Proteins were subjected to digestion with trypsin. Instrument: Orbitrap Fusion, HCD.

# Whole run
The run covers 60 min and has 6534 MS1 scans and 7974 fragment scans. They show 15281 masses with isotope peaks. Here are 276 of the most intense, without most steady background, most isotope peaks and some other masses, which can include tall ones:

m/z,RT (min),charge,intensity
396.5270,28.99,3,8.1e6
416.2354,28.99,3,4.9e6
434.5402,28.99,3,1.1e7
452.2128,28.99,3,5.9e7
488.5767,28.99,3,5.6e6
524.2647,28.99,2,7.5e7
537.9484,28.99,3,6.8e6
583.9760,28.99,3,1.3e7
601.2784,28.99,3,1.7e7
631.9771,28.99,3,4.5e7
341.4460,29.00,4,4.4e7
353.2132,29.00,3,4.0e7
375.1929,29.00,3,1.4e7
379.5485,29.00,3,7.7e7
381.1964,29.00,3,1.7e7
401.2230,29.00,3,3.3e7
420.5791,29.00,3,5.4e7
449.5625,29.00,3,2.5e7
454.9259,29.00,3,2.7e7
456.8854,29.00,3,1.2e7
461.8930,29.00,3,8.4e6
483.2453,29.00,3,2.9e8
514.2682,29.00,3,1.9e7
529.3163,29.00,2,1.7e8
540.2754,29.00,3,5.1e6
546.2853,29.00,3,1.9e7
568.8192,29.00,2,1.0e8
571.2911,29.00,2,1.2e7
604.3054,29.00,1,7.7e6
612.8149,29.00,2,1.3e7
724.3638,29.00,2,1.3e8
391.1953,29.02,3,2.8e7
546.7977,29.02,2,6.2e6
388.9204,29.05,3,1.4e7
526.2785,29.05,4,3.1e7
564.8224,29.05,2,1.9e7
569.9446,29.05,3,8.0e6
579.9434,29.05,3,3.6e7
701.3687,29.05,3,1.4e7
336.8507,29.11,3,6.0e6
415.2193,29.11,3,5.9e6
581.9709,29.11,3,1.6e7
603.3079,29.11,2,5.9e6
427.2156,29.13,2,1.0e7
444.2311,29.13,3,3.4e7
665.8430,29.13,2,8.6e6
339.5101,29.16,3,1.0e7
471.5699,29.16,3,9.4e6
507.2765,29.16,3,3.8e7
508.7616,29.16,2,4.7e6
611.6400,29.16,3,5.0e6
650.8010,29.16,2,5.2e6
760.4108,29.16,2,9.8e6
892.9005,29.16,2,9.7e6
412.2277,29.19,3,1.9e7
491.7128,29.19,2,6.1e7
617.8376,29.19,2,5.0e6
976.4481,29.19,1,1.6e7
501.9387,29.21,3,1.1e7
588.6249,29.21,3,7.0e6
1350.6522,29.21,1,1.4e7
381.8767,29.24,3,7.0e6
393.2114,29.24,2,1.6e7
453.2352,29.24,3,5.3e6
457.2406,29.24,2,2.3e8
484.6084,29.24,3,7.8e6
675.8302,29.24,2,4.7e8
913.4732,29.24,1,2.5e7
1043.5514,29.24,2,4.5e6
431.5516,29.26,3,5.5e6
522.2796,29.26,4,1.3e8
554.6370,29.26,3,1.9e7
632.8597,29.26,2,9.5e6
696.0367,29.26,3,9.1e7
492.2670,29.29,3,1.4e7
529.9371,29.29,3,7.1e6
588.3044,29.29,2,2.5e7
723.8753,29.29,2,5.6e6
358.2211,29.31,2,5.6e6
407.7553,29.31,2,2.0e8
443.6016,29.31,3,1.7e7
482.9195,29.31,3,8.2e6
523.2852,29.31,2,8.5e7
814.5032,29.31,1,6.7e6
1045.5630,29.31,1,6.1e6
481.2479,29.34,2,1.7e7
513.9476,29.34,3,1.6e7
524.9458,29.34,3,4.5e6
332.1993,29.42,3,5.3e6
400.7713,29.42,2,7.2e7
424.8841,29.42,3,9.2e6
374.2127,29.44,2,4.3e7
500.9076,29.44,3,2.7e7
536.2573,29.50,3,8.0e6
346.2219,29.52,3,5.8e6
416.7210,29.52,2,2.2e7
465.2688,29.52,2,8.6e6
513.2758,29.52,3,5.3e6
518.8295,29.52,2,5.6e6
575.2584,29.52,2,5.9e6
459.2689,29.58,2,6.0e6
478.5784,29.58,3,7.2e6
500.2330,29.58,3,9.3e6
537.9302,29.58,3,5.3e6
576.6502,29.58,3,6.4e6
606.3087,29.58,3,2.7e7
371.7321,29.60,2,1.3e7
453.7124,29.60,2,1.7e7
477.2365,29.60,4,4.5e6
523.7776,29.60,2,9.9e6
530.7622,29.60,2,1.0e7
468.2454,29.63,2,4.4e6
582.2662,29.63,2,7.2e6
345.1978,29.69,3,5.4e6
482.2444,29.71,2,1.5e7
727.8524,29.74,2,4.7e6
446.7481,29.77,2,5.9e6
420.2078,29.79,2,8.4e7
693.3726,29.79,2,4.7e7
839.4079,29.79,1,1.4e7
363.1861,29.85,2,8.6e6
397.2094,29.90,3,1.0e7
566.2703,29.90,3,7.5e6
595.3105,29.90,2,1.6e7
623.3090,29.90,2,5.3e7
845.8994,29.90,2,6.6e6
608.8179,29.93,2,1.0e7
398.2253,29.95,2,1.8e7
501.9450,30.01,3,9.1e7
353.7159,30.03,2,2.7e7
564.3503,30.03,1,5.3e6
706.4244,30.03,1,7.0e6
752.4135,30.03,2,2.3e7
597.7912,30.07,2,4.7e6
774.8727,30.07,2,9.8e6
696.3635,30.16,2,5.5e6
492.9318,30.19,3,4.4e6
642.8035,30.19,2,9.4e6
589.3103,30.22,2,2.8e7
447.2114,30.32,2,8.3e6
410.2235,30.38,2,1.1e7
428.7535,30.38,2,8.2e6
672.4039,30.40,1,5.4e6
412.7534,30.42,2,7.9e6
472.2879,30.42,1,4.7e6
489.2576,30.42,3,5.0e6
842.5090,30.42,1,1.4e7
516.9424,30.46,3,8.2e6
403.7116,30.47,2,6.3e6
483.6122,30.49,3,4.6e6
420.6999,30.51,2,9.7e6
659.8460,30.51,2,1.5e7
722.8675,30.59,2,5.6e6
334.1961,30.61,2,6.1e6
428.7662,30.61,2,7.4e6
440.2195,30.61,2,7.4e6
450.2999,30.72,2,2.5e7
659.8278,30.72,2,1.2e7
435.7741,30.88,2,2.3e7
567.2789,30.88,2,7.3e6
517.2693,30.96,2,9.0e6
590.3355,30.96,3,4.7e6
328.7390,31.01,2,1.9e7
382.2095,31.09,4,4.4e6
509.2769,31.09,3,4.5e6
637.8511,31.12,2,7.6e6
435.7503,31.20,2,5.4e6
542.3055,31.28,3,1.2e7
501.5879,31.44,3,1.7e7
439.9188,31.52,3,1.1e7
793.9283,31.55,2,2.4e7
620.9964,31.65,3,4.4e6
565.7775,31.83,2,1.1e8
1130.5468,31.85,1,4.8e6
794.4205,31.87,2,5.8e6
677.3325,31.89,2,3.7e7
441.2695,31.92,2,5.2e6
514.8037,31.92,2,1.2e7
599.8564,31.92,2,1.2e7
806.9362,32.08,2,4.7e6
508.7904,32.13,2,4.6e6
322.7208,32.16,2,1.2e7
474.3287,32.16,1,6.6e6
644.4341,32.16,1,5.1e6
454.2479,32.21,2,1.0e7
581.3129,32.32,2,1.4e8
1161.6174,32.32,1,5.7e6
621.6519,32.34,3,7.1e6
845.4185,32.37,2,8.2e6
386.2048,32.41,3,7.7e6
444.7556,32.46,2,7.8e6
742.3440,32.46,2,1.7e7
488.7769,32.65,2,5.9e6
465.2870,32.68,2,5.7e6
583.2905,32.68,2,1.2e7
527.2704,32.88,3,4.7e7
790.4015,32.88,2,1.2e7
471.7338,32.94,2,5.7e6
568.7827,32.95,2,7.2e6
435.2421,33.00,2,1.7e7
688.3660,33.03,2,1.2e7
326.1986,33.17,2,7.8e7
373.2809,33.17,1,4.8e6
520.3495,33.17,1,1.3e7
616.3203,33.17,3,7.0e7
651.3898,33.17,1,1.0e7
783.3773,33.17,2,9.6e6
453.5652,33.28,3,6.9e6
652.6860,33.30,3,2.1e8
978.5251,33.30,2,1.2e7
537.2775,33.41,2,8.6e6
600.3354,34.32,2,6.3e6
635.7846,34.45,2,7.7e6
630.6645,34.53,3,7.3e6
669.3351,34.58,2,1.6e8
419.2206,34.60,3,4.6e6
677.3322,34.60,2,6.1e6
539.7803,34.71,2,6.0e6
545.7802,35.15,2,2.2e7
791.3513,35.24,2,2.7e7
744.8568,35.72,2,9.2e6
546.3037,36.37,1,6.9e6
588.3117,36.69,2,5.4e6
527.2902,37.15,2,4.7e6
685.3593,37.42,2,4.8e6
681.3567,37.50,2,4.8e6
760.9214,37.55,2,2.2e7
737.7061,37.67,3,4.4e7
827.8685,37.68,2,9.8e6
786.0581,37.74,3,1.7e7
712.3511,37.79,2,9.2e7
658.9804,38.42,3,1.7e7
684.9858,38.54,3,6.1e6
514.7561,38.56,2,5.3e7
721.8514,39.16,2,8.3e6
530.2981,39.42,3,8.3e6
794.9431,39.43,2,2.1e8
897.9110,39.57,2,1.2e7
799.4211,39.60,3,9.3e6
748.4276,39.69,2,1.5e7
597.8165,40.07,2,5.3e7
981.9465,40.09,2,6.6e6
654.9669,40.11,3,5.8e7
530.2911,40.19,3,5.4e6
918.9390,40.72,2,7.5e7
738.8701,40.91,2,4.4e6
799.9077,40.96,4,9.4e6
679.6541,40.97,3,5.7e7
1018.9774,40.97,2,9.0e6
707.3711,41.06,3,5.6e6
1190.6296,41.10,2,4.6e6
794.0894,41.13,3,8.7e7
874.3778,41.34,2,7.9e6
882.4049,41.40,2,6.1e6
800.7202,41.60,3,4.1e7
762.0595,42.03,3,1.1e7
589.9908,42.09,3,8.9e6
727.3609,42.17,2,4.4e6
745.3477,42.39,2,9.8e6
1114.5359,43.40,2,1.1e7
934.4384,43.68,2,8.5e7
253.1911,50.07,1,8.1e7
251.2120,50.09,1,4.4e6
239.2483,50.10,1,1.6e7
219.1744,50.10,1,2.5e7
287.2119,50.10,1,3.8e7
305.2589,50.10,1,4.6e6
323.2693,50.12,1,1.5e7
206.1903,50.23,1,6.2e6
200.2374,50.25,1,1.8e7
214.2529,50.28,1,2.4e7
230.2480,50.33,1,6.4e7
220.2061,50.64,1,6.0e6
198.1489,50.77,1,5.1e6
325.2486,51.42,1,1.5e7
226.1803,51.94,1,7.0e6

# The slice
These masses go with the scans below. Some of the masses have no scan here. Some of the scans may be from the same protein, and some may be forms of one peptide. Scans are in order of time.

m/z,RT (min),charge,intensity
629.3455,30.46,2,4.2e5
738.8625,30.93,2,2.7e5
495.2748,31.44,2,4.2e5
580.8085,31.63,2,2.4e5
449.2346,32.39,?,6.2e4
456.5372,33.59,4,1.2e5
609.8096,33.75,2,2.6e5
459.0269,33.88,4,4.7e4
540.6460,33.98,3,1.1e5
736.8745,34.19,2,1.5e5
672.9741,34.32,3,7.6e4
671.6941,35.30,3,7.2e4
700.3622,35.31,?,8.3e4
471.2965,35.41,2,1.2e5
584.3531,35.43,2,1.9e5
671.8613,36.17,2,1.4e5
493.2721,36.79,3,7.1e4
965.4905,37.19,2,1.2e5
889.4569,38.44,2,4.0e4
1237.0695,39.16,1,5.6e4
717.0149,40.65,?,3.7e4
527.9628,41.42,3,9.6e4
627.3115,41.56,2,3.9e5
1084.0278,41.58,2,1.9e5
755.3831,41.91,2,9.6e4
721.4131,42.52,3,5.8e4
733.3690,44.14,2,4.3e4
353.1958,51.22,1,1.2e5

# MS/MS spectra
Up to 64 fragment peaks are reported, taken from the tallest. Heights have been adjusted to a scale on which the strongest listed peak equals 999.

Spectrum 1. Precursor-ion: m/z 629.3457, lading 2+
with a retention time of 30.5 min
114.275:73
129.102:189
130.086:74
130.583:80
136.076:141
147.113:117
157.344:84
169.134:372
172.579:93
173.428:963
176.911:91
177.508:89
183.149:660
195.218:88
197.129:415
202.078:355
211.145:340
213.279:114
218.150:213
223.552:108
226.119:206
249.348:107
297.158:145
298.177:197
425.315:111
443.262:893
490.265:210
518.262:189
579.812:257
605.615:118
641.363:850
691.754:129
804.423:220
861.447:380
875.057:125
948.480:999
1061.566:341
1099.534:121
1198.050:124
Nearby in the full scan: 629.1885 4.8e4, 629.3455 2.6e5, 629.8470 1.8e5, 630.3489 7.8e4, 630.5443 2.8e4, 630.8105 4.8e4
Likeliest peptide: VPISGYPTPQAK (prob. 0.99)
From: a variant or close relative of Titin isoform X1 (ttn.2, A0A1S3PNJ9, Salmo salar)
Marked peaks:
* 948.480 = y9
* 443.262 = y4
* 641.363 = y6
* 183.149 = PI-CO internal
* 197.129 = b2
* 861.447 = y8
* 169.134 = a2
* 1061.566 = y10
* 211.145 = PI internal
* 579.812 = y11^2
* 804.423 = y7
* 218.150 = y2
* 226.119 = PQ internal
* 298.177 = PIS internal
* 518.262 = PISGY internal
* 129.102 = y1-H2O
* 297.158 = PQA internal
* 136.076 = Y immonium
* 147.113 = y1
* 130.086 = y1-NH3

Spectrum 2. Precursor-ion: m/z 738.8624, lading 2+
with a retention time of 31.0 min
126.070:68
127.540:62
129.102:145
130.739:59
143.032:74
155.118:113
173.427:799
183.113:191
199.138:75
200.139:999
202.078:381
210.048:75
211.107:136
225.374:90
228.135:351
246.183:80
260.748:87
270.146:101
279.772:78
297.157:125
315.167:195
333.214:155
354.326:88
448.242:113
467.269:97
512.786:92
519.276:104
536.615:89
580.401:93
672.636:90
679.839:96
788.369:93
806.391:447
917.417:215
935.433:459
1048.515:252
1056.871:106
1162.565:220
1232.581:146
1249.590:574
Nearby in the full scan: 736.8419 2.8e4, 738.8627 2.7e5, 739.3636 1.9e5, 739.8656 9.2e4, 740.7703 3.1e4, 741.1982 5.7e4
Likeliest peptide: NLSNLEGTEADSVK (prob. 0.99)
From: a variant or close relative of Titin isoform X1 (ttn.2, A0A1S3PNJ9, Salmo salar)
Marked peaks:
* 200.139 = a2
* 1249.590 = y12
* 935.433 = y9
* 806.391 = y8
* 228.135 = b2
* 1048.515 = y10
* 1162.565 = y11
* 917.417 = y9-H2O
* 315.167 = b3
* 333.214 = y3
* 129.102 = y1-H2O
* 211.107 = b2-NH3
* 297.157 = b3-H2O
* 448.242 = y4
* 519.276 = y5
* 246.183 = y2

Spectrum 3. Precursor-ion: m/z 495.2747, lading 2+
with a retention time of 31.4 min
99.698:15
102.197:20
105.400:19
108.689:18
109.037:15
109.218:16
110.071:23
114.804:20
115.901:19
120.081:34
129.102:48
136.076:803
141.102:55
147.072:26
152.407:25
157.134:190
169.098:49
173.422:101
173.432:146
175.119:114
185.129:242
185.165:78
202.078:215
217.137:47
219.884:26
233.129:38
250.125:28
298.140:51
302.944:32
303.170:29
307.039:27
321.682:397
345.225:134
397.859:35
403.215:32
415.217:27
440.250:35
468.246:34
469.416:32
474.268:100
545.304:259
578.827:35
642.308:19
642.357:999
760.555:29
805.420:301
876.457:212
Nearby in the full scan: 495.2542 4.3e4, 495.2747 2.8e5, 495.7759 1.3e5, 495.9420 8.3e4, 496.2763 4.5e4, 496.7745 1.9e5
Likeliest peptide: IAYPAEGLR (prob. 0.99)
From: a variant or close relative of Titin isoform X1 (ttn.2, A0A1S3PNJ9, Salmo salar)
Marked peaks:
* 642.357 = y6
* 136.076 = Y immonium
* 321.682 = y6^2
* 805.420 = y7
* 545.304 = y5
* 185.129 = b2
* 876.457 = y8
* 157.134 = a2
* 345.225 = y3
* 175.119 = y1
* 474.268 = y4
* 141.102 = PA-CO internal
* 298.140 = PAE internal
* 169.098 = PA internal
* 468.246 = PAEGL internal
* 403.215 = y7^2

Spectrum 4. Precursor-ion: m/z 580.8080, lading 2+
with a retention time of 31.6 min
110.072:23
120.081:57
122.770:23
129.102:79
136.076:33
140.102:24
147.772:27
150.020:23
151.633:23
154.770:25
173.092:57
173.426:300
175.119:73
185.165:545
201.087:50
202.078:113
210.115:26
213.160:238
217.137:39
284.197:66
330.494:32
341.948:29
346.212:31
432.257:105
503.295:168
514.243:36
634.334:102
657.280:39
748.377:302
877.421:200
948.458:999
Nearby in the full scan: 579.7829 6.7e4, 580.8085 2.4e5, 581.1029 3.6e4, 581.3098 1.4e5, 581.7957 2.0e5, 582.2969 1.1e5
Likeliest peptide: VIAENMAGLSR (prob. 0.99)
From: a variant or close relative of Titin isoform X1 (ttn.2, A0A1S3PNJ9, Salmo salar)
Marked peaks:
* 948.458 = y9
* 185.165 = a2
* 748.377 = y7
* 213.160 = b2
* 877.421 = y8
* 503.295 = y5
* 432.257 = y4
* 634.334 = y6
* 175.119 = y1
* 284.197 = b3
* 173.092 = AE-CO internal
* 201.087 = AE internal

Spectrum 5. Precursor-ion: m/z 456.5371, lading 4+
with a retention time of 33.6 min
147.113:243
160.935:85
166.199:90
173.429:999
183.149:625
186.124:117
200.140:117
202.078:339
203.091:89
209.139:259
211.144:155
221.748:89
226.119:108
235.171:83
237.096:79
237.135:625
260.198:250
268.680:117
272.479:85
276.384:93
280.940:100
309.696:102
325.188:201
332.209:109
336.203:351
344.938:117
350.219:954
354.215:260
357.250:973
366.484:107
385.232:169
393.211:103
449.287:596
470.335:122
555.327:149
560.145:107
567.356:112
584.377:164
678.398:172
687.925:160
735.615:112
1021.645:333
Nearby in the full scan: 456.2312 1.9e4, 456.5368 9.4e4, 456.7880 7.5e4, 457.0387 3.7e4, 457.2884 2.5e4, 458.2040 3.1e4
Likeliest peptide: IVHVPAGKPININIPIK (prob. 0.99)
From: a variant or close relative of Titin isoform X1 (ttn.2, A0A1S3PNJ9, Salmo salar)
Marked peaks:
* 357.250 = y3
* 350.219 = b3
* 183.149 = PI-CO internal
* 237.135 = VH internal
* 449.287 = b4
* 336.203 = VHV internal
* 1021.645 = y9
* 354.215 = PAGK internal
* 209.139 = VH-CO internal
* 260.198 = y2
* 147.113 = y1
* 325.188 = PIN internal
* 584.377 = y5
* 687.925 = y13^2
* 211.144 = PI internal
* 555.327 = b11-NH3^2
* 470.335 = y4
* 186.124 = GK internal
* 567.356 = y5-NH3
* 332.209 = b3-H2O
* 226.119 = PAG internal

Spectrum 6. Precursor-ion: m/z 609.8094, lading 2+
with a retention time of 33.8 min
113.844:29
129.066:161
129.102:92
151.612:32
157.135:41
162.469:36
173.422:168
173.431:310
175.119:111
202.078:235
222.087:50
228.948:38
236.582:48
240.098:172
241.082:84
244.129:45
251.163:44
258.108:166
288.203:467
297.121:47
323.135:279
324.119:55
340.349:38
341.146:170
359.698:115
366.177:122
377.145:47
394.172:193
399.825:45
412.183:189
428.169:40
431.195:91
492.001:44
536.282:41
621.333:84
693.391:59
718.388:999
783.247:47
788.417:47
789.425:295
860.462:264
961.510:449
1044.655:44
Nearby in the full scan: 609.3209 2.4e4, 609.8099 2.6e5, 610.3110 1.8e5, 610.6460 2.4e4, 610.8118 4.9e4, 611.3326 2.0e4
Likeliest peptide: EQTAAPAFDLR (prob. 0.99)
From: a variant or close relative of Titin isoform X1 (ttn.2, A0A1S3PNJ9, Salmo salar)
Marked peaks:
* 718.388 = y6
* 288.203 = y2
* 961.510 = y9
* 789.425 = y7
* 860.462 = y8
* 412.183 = b4-H2O
* 240.098 = b2-H2O
* 341.146 = b3-H2O
* 258.108 = b2
* 359.698 = y6^2
* 175.119 = y1
* 431.195 = PAFD internal
* 241.082 = b2-NH3
* 621.333 = y5
* 244.129 = TAA internal
* 536.282 = y10-H2O^2

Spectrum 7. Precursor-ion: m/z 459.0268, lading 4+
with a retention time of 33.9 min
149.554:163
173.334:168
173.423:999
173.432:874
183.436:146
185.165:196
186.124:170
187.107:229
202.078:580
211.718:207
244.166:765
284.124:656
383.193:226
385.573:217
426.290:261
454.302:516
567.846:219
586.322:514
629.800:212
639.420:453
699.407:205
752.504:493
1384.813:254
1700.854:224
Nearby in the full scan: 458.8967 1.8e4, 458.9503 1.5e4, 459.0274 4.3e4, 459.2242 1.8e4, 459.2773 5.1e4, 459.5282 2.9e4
Likeliest peptide: AGSKIELPADVLGKPLPK (prob. 0.90)
From: a variant or close relative of Titin isoform X1 (ttn.2, A0A1S3PNJ9, Salmo salar)
Marked peaks:
* 244.166 = y2
* 284.124 = PAD internal
* 454.302 = y4
* 586.322 = b6
* 752.504 = y7
* 639.420 = y6
* 426.290 = y8^2
* 383.193 = PADV internal
* 567.846 = y11^2
* 699.407 = b7

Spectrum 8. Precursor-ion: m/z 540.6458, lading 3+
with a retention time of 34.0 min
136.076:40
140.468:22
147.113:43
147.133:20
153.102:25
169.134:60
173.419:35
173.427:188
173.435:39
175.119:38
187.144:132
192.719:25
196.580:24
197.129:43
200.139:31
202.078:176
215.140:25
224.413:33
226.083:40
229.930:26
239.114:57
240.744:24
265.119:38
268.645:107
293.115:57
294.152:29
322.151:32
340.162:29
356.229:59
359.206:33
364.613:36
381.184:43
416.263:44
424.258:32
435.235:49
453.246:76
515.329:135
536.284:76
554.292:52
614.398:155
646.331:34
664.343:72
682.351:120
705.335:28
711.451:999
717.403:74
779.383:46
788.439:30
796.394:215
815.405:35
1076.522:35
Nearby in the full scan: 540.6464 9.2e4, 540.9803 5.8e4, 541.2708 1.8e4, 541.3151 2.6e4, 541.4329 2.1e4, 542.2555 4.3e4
Likeliest peptide: HTTLTQNLPVVQLR (prob. 0.99)
From: a variant or close relative of Titin isoform X1 (ttn.2, A0A1S3PNJ9, Salmo salar)
Marked peaks:
* 711.451 = y6
* 796.394 = b7
* 614.398 = y5
* 515.329 = y4
* 187.144 = TL-CO internal
* 682.351 = b6
* 268.645 = b5-H2O^2
* 453.246 = b4
* 536.284 = b5-H2O
* 664.343 = b6-H2O
* 169.134 = PV-CO internal
* 356.229 = y6^2
* 239.114 = b2
* 554.292 = b5
* 435.235 = b4-H2O
* 416.263 = y3
* 197.129 = PV internal
* 175.119 = y1
* 424.258 = NLPV internal
* 322.151 = b3-H2O
* 340.162 = b3
* 215.140 = TL internal

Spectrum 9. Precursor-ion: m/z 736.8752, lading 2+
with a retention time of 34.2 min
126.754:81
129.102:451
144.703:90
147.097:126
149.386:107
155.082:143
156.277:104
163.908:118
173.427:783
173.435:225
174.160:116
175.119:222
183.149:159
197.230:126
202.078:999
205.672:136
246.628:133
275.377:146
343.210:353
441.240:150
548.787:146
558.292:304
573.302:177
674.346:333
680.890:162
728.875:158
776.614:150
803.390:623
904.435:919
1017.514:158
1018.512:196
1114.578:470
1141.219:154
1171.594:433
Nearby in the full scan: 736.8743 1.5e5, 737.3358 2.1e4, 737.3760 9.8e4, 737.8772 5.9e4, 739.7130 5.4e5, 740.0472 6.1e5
Likeliest peptide: LGMGPLTETTEPAR (prob. 0.99)
From: a variant or close relative of Titin isoform X1 (ttn.2, A0A1S3PNJ9, Salmo salar)
Marked peaks:
* 904.435 = y8
* 803.390 = y7
* 1114.578 = y10
* 1171.594 = y11
* 343.210 = y3
* 674.346 = y6
* 175.119 = y1
* 1018.512 = y9 M+1
* 573.302 = y5
* 1017.514 = y9
* 548.787 = y10-H2O^2
* 155.082 = GP internal

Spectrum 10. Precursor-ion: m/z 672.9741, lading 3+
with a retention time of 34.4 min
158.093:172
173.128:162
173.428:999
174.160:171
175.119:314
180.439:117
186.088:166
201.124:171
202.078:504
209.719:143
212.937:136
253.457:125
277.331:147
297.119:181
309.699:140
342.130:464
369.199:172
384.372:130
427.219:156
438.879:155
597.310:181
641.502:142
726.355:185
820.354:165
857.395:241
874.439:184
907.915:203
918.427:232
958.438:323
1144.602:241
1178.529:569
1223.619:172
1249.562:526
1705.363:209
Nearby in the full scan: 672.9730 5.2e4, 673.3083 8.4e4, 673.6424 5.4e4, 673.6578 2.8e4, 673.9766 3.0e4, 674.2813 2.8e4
Likeliest peptide: NAQPEDIAGYTMEVEGHR (prob. 0.99)
From: a variant or close relative of Titin isoform X1 (ttn.2, A0A1S3PNJ9, Salmo salar)
Marked peaks:
* 1178.529 = y10
* 1249.562 = y11
* 342.130 = PED internal
* 958.438 = y8
* 175.119 = y1
* 857.395 = y7
* 726.355 = y6
* 597.310 = y5
* 297.119 = b3-NH3
* 369.199 = y3
* 158.093 = a2
* 186.088 = b2

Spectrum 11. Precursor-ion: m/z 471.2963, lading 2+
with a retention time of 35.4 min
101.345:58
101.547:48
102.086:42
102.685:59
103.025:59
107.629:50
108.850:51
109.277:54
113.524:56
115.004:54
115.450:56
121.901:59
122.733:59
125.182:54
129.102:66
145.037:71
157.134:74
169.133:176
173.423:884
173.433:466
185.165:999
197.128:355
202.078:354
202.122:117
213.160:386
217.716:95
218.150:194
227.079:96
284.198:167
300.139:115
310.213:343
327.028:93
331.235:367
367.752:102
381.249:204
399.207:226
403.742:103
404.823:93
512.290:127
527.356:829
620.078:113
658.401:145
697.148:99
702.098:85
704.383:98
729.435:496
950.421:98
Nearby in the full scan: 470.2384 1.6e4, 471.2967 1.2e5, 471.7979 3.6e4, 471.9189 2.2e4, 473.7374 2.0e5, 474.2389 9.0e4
Likeliest peptide: VLAMPVIAK (prob. 0.99)
From: a variant or close relative of Titin isoform X1 (ttn.2, A0A1S3PNJ9, Salmo salar)
Marked peaks:
* 185.165 = a2
* 527.356 = y5
* 729.435 = y7
* 213.160 = b2
* 331.235 = y3
* 197.128 = PV internal
* 310.213 = PVI internal
* 399.207 = AMPV internal
* 381.249 = PVIA internal
* 218.150 = y2
* 169.133 = PV-CO internal
* 284.198 = b3
* 658.401 = y6
* 512.290 = b5
* 300.139 = AMP internal
* 129.102 = y1-H2O

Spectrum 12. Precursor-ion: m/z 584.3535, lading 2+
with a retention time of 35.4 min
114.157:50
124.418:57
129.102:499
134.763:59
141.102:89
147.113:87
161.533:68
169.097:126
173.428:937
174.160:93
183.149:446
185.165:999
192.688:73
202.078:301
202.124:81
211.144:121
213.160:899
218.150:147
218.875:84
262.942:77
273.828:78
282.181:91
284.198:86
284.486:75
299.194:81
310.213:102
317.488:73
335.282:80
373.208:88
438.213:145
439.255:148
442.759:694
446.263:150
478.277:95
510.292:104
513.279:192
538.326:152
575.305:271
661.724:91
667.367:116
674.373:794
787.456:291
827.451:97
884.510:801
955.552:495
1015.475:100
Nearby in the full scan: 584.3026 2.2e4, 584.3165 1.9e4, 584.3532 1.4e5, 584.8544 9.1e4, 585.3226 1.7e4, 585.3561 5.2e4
Likeliest peptide: LVAPIVEVEAK (prob. 0.99)
From: a variant or close relative of Titin isoform X1 (ttn.2, A0A1S3PNJ9, Salmo salar)
Marked peaks:
* 185.165 = a2
* 213.160 = b2
* 884.510 = y8
* 674.373 = y6
* 442.759 = y8^2
* 129.102 = y1-H2O
* 955.552 = y9
* 183.149 = PI-CO internal
* 787.456 = y7
* 575.305 = y5
* 538.326 = PIVEV internal
* 446.263 = y4
* 439.255 = PIVE internal
* 218.150 = y2
* 169.097 = AP internal
* 211.144 = PI internal
* 667.367 = PIVEVE internal
* 310.213 = PIV internal
* 478.277 = y9^2
* 282.181 = API internal
* 141.102 = AP-CO internal
* 147.113 = y1
* 284.198 = b3

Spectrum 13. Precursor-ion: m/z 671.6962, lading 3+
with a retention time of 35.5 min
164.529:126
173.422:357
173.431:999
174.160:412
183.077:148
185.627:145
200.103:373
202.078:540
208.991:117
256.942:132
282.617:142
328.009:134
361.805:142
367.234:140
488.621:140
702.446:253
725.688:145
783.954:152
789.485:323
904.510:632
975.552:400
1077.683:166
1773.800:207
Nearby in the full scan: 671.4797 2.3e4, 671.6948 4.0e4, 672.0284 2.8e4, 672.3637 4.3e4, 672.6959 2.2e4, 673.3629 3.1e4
Likeliest peptide: AQAQLVQNNAADSSTLIIR (prob. 0.90)
From: a variant or close relative of Titin isoform X1 (ttn.2, A0A1S3PNJ9, Salmo salar)
Marked peaks:
* 904.510 = y8
* 975.552 = y9
* 200.103 = b2
* 789.485 = y7
* 702.446 = y6
* 183.077 = b2-NH3

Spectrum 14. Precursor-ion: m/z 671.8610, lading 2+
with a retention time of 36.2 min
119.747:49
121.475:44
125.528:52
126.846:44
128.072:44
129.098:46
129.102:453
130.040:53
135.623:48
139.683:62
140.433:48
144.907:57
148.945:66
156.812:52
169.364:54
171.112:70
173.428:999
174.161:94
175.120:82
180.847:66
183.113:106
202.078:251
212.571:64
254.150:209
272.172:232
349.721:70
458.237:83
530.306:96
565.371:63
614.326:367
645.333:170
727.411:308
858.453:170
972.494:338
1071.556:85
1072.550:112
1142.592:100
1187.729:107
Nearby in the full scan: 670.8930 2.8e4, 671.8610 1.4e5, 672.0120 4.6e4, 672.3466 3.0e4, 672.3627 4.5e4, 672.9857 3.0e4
Likeliest peptide: ISAVNMIGVGEPR (prob. 0.99)
From: a variant or close relative of Titin isoform X1 (ttn.2, A0A1S3PNJ9, Salmo salar)
Marked peaks:
* 614.326 = y6
* 972.494 = y9
* 727.411 = y7
* 272.172 = y2
* 254.150 = b3-H2O
* 858.453 = y8
* 1072.550 = b11 M+1
* 183.113 = b2-H2O
* 1142.592 = y11
* 1071.556 = b11
* 458.237 = y4
* 175.120 = y1

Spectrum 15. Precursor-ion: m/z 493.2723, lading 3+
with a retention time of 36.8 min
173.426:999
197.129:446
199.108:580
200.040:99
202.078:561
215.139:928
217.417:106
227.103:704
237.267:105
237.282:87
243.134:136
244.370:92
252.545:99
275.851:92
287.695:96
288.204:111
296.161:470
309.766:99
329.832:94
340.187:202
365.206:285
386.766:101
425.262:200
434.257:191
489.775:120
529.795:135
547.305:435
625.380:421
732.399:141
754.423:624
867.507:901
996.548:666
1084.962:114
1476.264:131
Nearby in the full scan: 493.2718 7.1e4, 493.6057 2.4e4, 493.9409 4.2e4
Likeliest peptide: EIAAPELESLHLR (prob. 0.99)
From: a variant or close relative of Titin isoform X1 (ttn.2, A0A1S3PNJ9, Salmo salar)
Marked peaks:
* 215.139 = a2
* 867.507 = y7
* 227.103 = PE internal
* 996.548 = y8
* 754.423 = y6
* 199.108 = PE-CO internal
* 296.161 = b3-H2O
* 547.305 = y9^2
* 625.380 = y5
* 340.187 = PEL internal
* 425.262 = y3
* 434.257 = y7^2
* 243.134 = b2
* 489.775 = y8-H2O^2
* 288.204 = y2

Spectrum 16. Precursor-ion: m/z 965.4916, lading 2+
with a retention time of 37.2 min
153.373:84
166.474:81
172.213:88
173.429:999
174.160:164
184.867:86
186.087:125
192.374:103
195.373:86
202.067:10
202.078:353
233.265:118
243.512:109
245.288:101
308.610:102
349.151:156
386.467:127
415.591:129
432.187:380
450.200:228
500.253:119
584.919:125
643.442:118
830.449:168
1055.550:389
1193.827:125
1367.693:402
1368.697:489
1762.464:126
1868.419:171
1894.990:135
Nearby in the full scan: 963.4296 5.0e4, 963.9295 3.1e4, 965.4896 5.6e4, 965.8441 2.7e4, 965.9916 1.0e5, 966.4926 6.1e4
Likeliest peptide: NAYTIPSQPGAPEVMAVGK (prob. 0.90)
From: a variant or close relative of Titin isoform X1 (ttn.2, A0A1S3PNJ9, Salmo salar)
Marked peaks:
* 1368.697 = y14 M+1
* 1367.693 = y14
* 1055.550 = y11
* 432.187 = b4-H2O
* 450.200 = b4
* 830.449 = y8
* 349.151 = b3
* 186.087 = b2

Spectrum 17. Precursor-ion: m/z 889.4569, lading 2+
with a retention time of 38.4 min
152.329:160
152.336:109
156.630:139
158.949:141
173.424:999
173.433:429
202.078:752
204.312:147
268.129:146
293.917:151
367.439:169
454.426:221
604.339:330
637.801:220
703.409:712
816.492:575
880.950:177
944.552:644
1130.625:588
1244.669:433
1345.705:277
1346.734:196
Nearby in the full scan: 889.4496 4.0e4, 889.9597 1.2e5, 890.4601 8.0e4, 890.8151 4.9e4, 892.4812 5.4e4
Likeliest peptide: ETTTTNWQIVSATVAR (prob. 0.90)
From: a variant or close relative of Titin isoform X1 (ttn.2, A0A1S3PNJ9, Salmo salar)
Marked peaks:
* 703.409 = y7
* 944.552 = y9
* 1130.625 = y10
* 816.492 = y8
* 1244.669 = y11
* 604.339 = y6
* 1345.705 = y12
* 880.950 = precursor-NH3^2

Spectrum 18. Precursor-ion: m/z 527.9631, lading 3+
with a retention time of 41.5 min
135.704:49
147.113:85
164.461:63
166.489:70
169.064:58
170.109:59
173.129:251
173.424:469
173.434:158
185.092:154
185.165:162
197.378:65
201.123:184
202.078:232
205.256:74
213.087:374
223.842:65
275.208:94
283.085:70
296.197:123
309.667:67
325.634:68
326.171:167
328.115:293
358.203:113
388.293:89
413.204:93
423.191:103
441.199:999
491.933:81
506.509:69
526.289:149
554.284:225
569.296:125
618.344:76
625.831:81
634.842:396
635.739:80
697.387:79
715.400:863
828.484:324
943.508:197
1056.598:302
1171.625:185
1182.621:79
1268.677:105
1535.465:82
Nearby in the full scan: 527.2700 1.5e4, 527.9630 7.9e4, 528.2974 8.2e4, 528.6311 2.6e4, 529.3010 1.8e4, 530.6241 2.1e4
Likeliest peptide: LSIPDLDLPDDLKK (prob. 0.99)
From: a variant or close relative of Titin isoform X1 (ttn.2, A0A1S3PNJ9, Salmo salar)
Marked peaks:
* 441.199 = PDLD internal
* 715.400 = y6
* 634.842 = y11^2
* 213.087 = PD internal
* 828.484 = y7
* 1056.598 = y9
* 328.115 = PDD internal
* 173.129 = a2
* 554.284 = PDLDL internal
* 943.508 = y8
* 1171.625 = y10
* 201.123 = b2
* 326.171 = IPD internal
* 185.092 = PD-CO internal
* 526.289 = b5
* 569.296 = PDDLK internal
* 296.197 = b3-H2O
* 358.203 = y6^2
* 1268.677 = y11
* 275.208 = y2
* 413.204 = SIPD internal
* 388.293 = y3
* 147.113 = y1
* 625.831 = y11-H2O^2
* 697.387 = y6-H2O
* 618.344 = y5

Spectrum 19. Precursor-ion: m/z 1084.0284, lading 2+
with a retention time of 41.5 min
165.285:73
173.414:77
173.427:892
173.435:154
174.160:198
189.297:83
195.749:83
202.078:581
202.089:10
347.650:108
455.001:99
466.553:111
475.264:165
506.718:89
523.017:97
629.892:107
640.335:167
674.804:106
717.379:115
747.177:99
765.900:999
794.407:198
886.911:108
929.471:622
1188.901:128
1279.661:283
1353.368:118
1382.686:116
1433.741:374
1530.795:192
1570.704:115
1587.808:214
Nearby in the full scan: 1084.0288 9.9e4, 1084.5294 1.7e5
Likeliest peptide: MVDSFGPPGPPGVPEIDNVSR (prob. 0.90)
From: a variant or close relative of Titin isoform X1 (ttn.2, A0A1S3PNJ9, Salmo salar)
Marked peaks:
* 765.900 = y15^2
* 929.471 = y8
* 1433.741 = y14
* 1279.661 = y12
* 1587.808 = y16
* 794.407 = y16^2
* 1530.795 = y15
* 640.335 = y12^2
* 475.264 = y4
* 717.379 = y14^2

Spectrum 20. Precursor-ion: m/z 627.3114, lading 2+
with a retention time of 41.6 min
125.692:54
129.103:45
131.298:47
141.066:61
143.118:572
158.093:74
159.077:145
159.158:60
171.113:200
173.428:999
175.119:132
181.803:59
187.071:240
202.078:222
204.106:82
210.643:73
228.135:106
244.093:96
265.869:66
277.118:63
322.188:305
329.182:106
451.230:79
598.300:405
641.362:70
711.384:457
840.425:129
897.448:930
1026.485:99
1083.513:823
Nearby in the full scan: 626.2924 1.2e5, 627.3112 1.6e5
Likeliest peptide: GLGEGEIFEFR (prob. 0.99)
From: a variant or close relative of Titin isoform X1 (ttn.2, A0A1S3PNJ9, Salmo salar)
Marked peaks:
* 897.448 = y7
* 1083.513 = y9
* 143.118 = a2
* 711.384 = y5
* 598.300 = y4
* 322.188 = y2
* 187.071 = GE internal
* 171.113 = b2
* 159.077 = GE-CO internal
* 175.119 = y1
* 840.425 = y6
* 228.135 = b3
* 1026.485 = y8
* 244.093 = GEG internal
* 451.230 = y3
* 158.093 = y1-NH3
* 277.118 = FE internal

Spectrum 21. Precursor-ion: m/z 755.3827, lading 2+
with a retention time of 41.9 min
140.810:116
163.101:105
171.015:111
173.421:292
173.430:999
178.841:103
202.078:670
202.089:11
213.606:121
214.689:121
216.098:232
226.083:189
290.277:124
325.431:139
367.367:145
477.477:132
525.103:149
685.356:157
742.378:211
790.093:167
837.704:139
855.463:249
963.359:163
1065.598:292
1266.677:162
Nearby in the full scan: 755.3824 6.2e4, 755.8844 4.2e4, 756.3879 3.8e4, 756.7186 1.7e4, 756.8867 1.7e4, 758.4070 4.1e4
Likeliest peptide: NEGGSPILGYFVEK (prob. 0.90)
From: a variant or close relative of Titin isoform X1 (ttn.2, A0A1S3PNJ9, Salmo salar)
Marked peaks:
* 1065.598 = y9
* 855.463 = y7
* 216.098 = a2
* 742.378 = y6
* 226.083 = b2-H2O
* 1266.677 = y12
* 685.356 = y5

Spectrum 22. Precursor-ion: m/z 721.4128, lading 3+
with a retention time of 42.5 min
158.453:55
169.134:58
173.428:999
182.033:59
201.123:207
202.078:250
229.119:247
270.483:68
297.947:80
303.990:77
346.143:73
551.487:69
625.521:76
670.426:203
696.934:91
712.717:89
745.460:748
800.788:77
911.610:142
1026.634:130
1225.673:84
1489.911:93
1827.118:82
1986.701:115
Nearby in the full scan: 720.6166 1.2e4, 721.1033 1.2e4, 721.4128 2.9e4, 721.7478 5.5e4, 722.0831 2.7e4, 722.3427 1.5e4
Likeliest peptide: VEVMDVPGPVLDLKPVVVTR (prob. 0.90)
From: a variant or close relative of Titin isoform X1 (ttn.2, A0A1S3PNJ9, Salmo salar)
Marked peaks:
* 745.460 = y14^2
* 229.119 = b2
* 201.123 = a2
* 670.426 = y6
* 911.610 = y8
* 1026.634 = y9
* 1489.911 = y14
* 696.934 = y13^2
* 346.143 = VMD internal

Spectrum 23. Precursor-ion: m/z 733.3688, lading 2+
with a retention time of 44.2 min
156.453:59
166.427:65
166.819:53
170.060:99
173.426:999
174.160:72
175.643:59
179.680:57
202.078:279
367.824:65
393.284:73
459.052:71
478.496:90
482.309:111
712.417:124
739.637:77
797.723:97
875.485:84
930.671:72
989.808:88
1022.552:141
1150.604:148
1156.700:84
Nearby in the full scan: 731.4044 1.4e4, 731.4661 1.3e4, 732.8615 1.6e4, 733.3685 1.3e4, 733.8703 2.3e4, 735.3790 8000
Likeliest peptide: WEQFYVMPLPR (prob. 0.99)
From: a variant or close relative of Titin isoform X1 (ttn.2, A0A1S3PNJ9, Salmo salar)
Marked peaks:
* 1150.604 = y9
* 1022.552 = y8
* 712.417 = y6
* 482.309 = y4
* 875.485 = y7

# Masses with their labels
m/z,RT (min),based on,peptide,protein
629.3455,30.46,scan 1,VPISGYPTPQAK,a variant or close relative of ttn.2
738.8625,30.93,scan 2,NLSNLEGTEADSVK,a variant or close relative of ttn.2
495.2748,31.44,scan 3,IAYPAEGLR,a variant or close relative of ttn.2
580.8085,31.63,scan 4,VIAENMAGLSR,a variant or close relative of ttn.2
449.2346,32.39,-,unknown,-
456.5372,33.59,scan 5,IVHVPAGKPININIPIK,a variant or close relative of ttn.2
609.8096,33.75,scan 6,EQTAAPAFDLR,a variant or close relative of ttn.2
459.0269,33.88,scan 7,AGSKIELPADVLGKPLPK,a variant or close relative of ttn.2
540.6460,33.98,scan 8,HTTLTQNLPVVQLR,a variant or close relative of ttn.2
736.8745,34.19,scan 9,LGMGPLTETTEPAR,a variant or close relative of ttn.2
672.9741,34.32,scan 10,NAQPEDIAGYTMEVEGHR,a variant or close relative of ttn.2
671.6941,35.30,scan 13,AQAQLVQNNAADSSTLIIR,a variant or close relative of ttn.2
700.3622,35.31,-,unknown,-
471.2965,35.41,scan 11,VLAMPVIAK,a variant or close relative of ttn.2
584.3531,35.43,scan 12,LVAPIVEVEAK,a variant or close relative of ttn.2
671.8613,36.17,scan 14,ISAVNMIGVGEPR,a variant or close relative of ttn.2
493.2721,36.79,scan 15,EIAAPELESLHLR,a variant or close relative of ttn.2
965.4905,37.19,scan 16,NAYTIPSQPGAPEVMAVGK,a variant or close relative of ttn.2
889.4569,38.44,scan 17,ETTTTNWQIVSATVAR,a variant or close relative of ttn.2
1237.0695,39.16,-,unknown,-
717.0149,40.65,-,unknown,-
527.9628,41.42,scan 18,LSIPDLDLPDDLKK,a variant or close relative of ttn.2
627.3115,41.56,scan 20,GLGEGEIFEFR,a variant or close relative of ttn.2
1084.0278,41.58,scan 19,MVDSFGPPGPPGVPEIDNVSR,a variant or close relative of ttn.2
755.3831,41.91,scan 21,NEGGSPILGYFVEK,a variant or close relative of ttn.2
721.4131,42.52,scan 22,VEVMDVPGPVLDLKPVVVTR,a variant or close relative of ttn.2
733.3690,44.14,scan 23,WEQFYVMPLPR,a variant or close relative of ttn.2
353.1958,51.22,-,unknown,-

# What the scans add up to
- Scans 1, 2, 3, 4, 5, 6, 7, 8, 9, 10, 11, 12, 13, 14, 15, 16, 17, 18, 19, 20, 21, 22 and 23: 23 peptides of Titin isoform X1 (ttn.2, A0A1S3PNJ9, Salmo salar) or of its close relatives.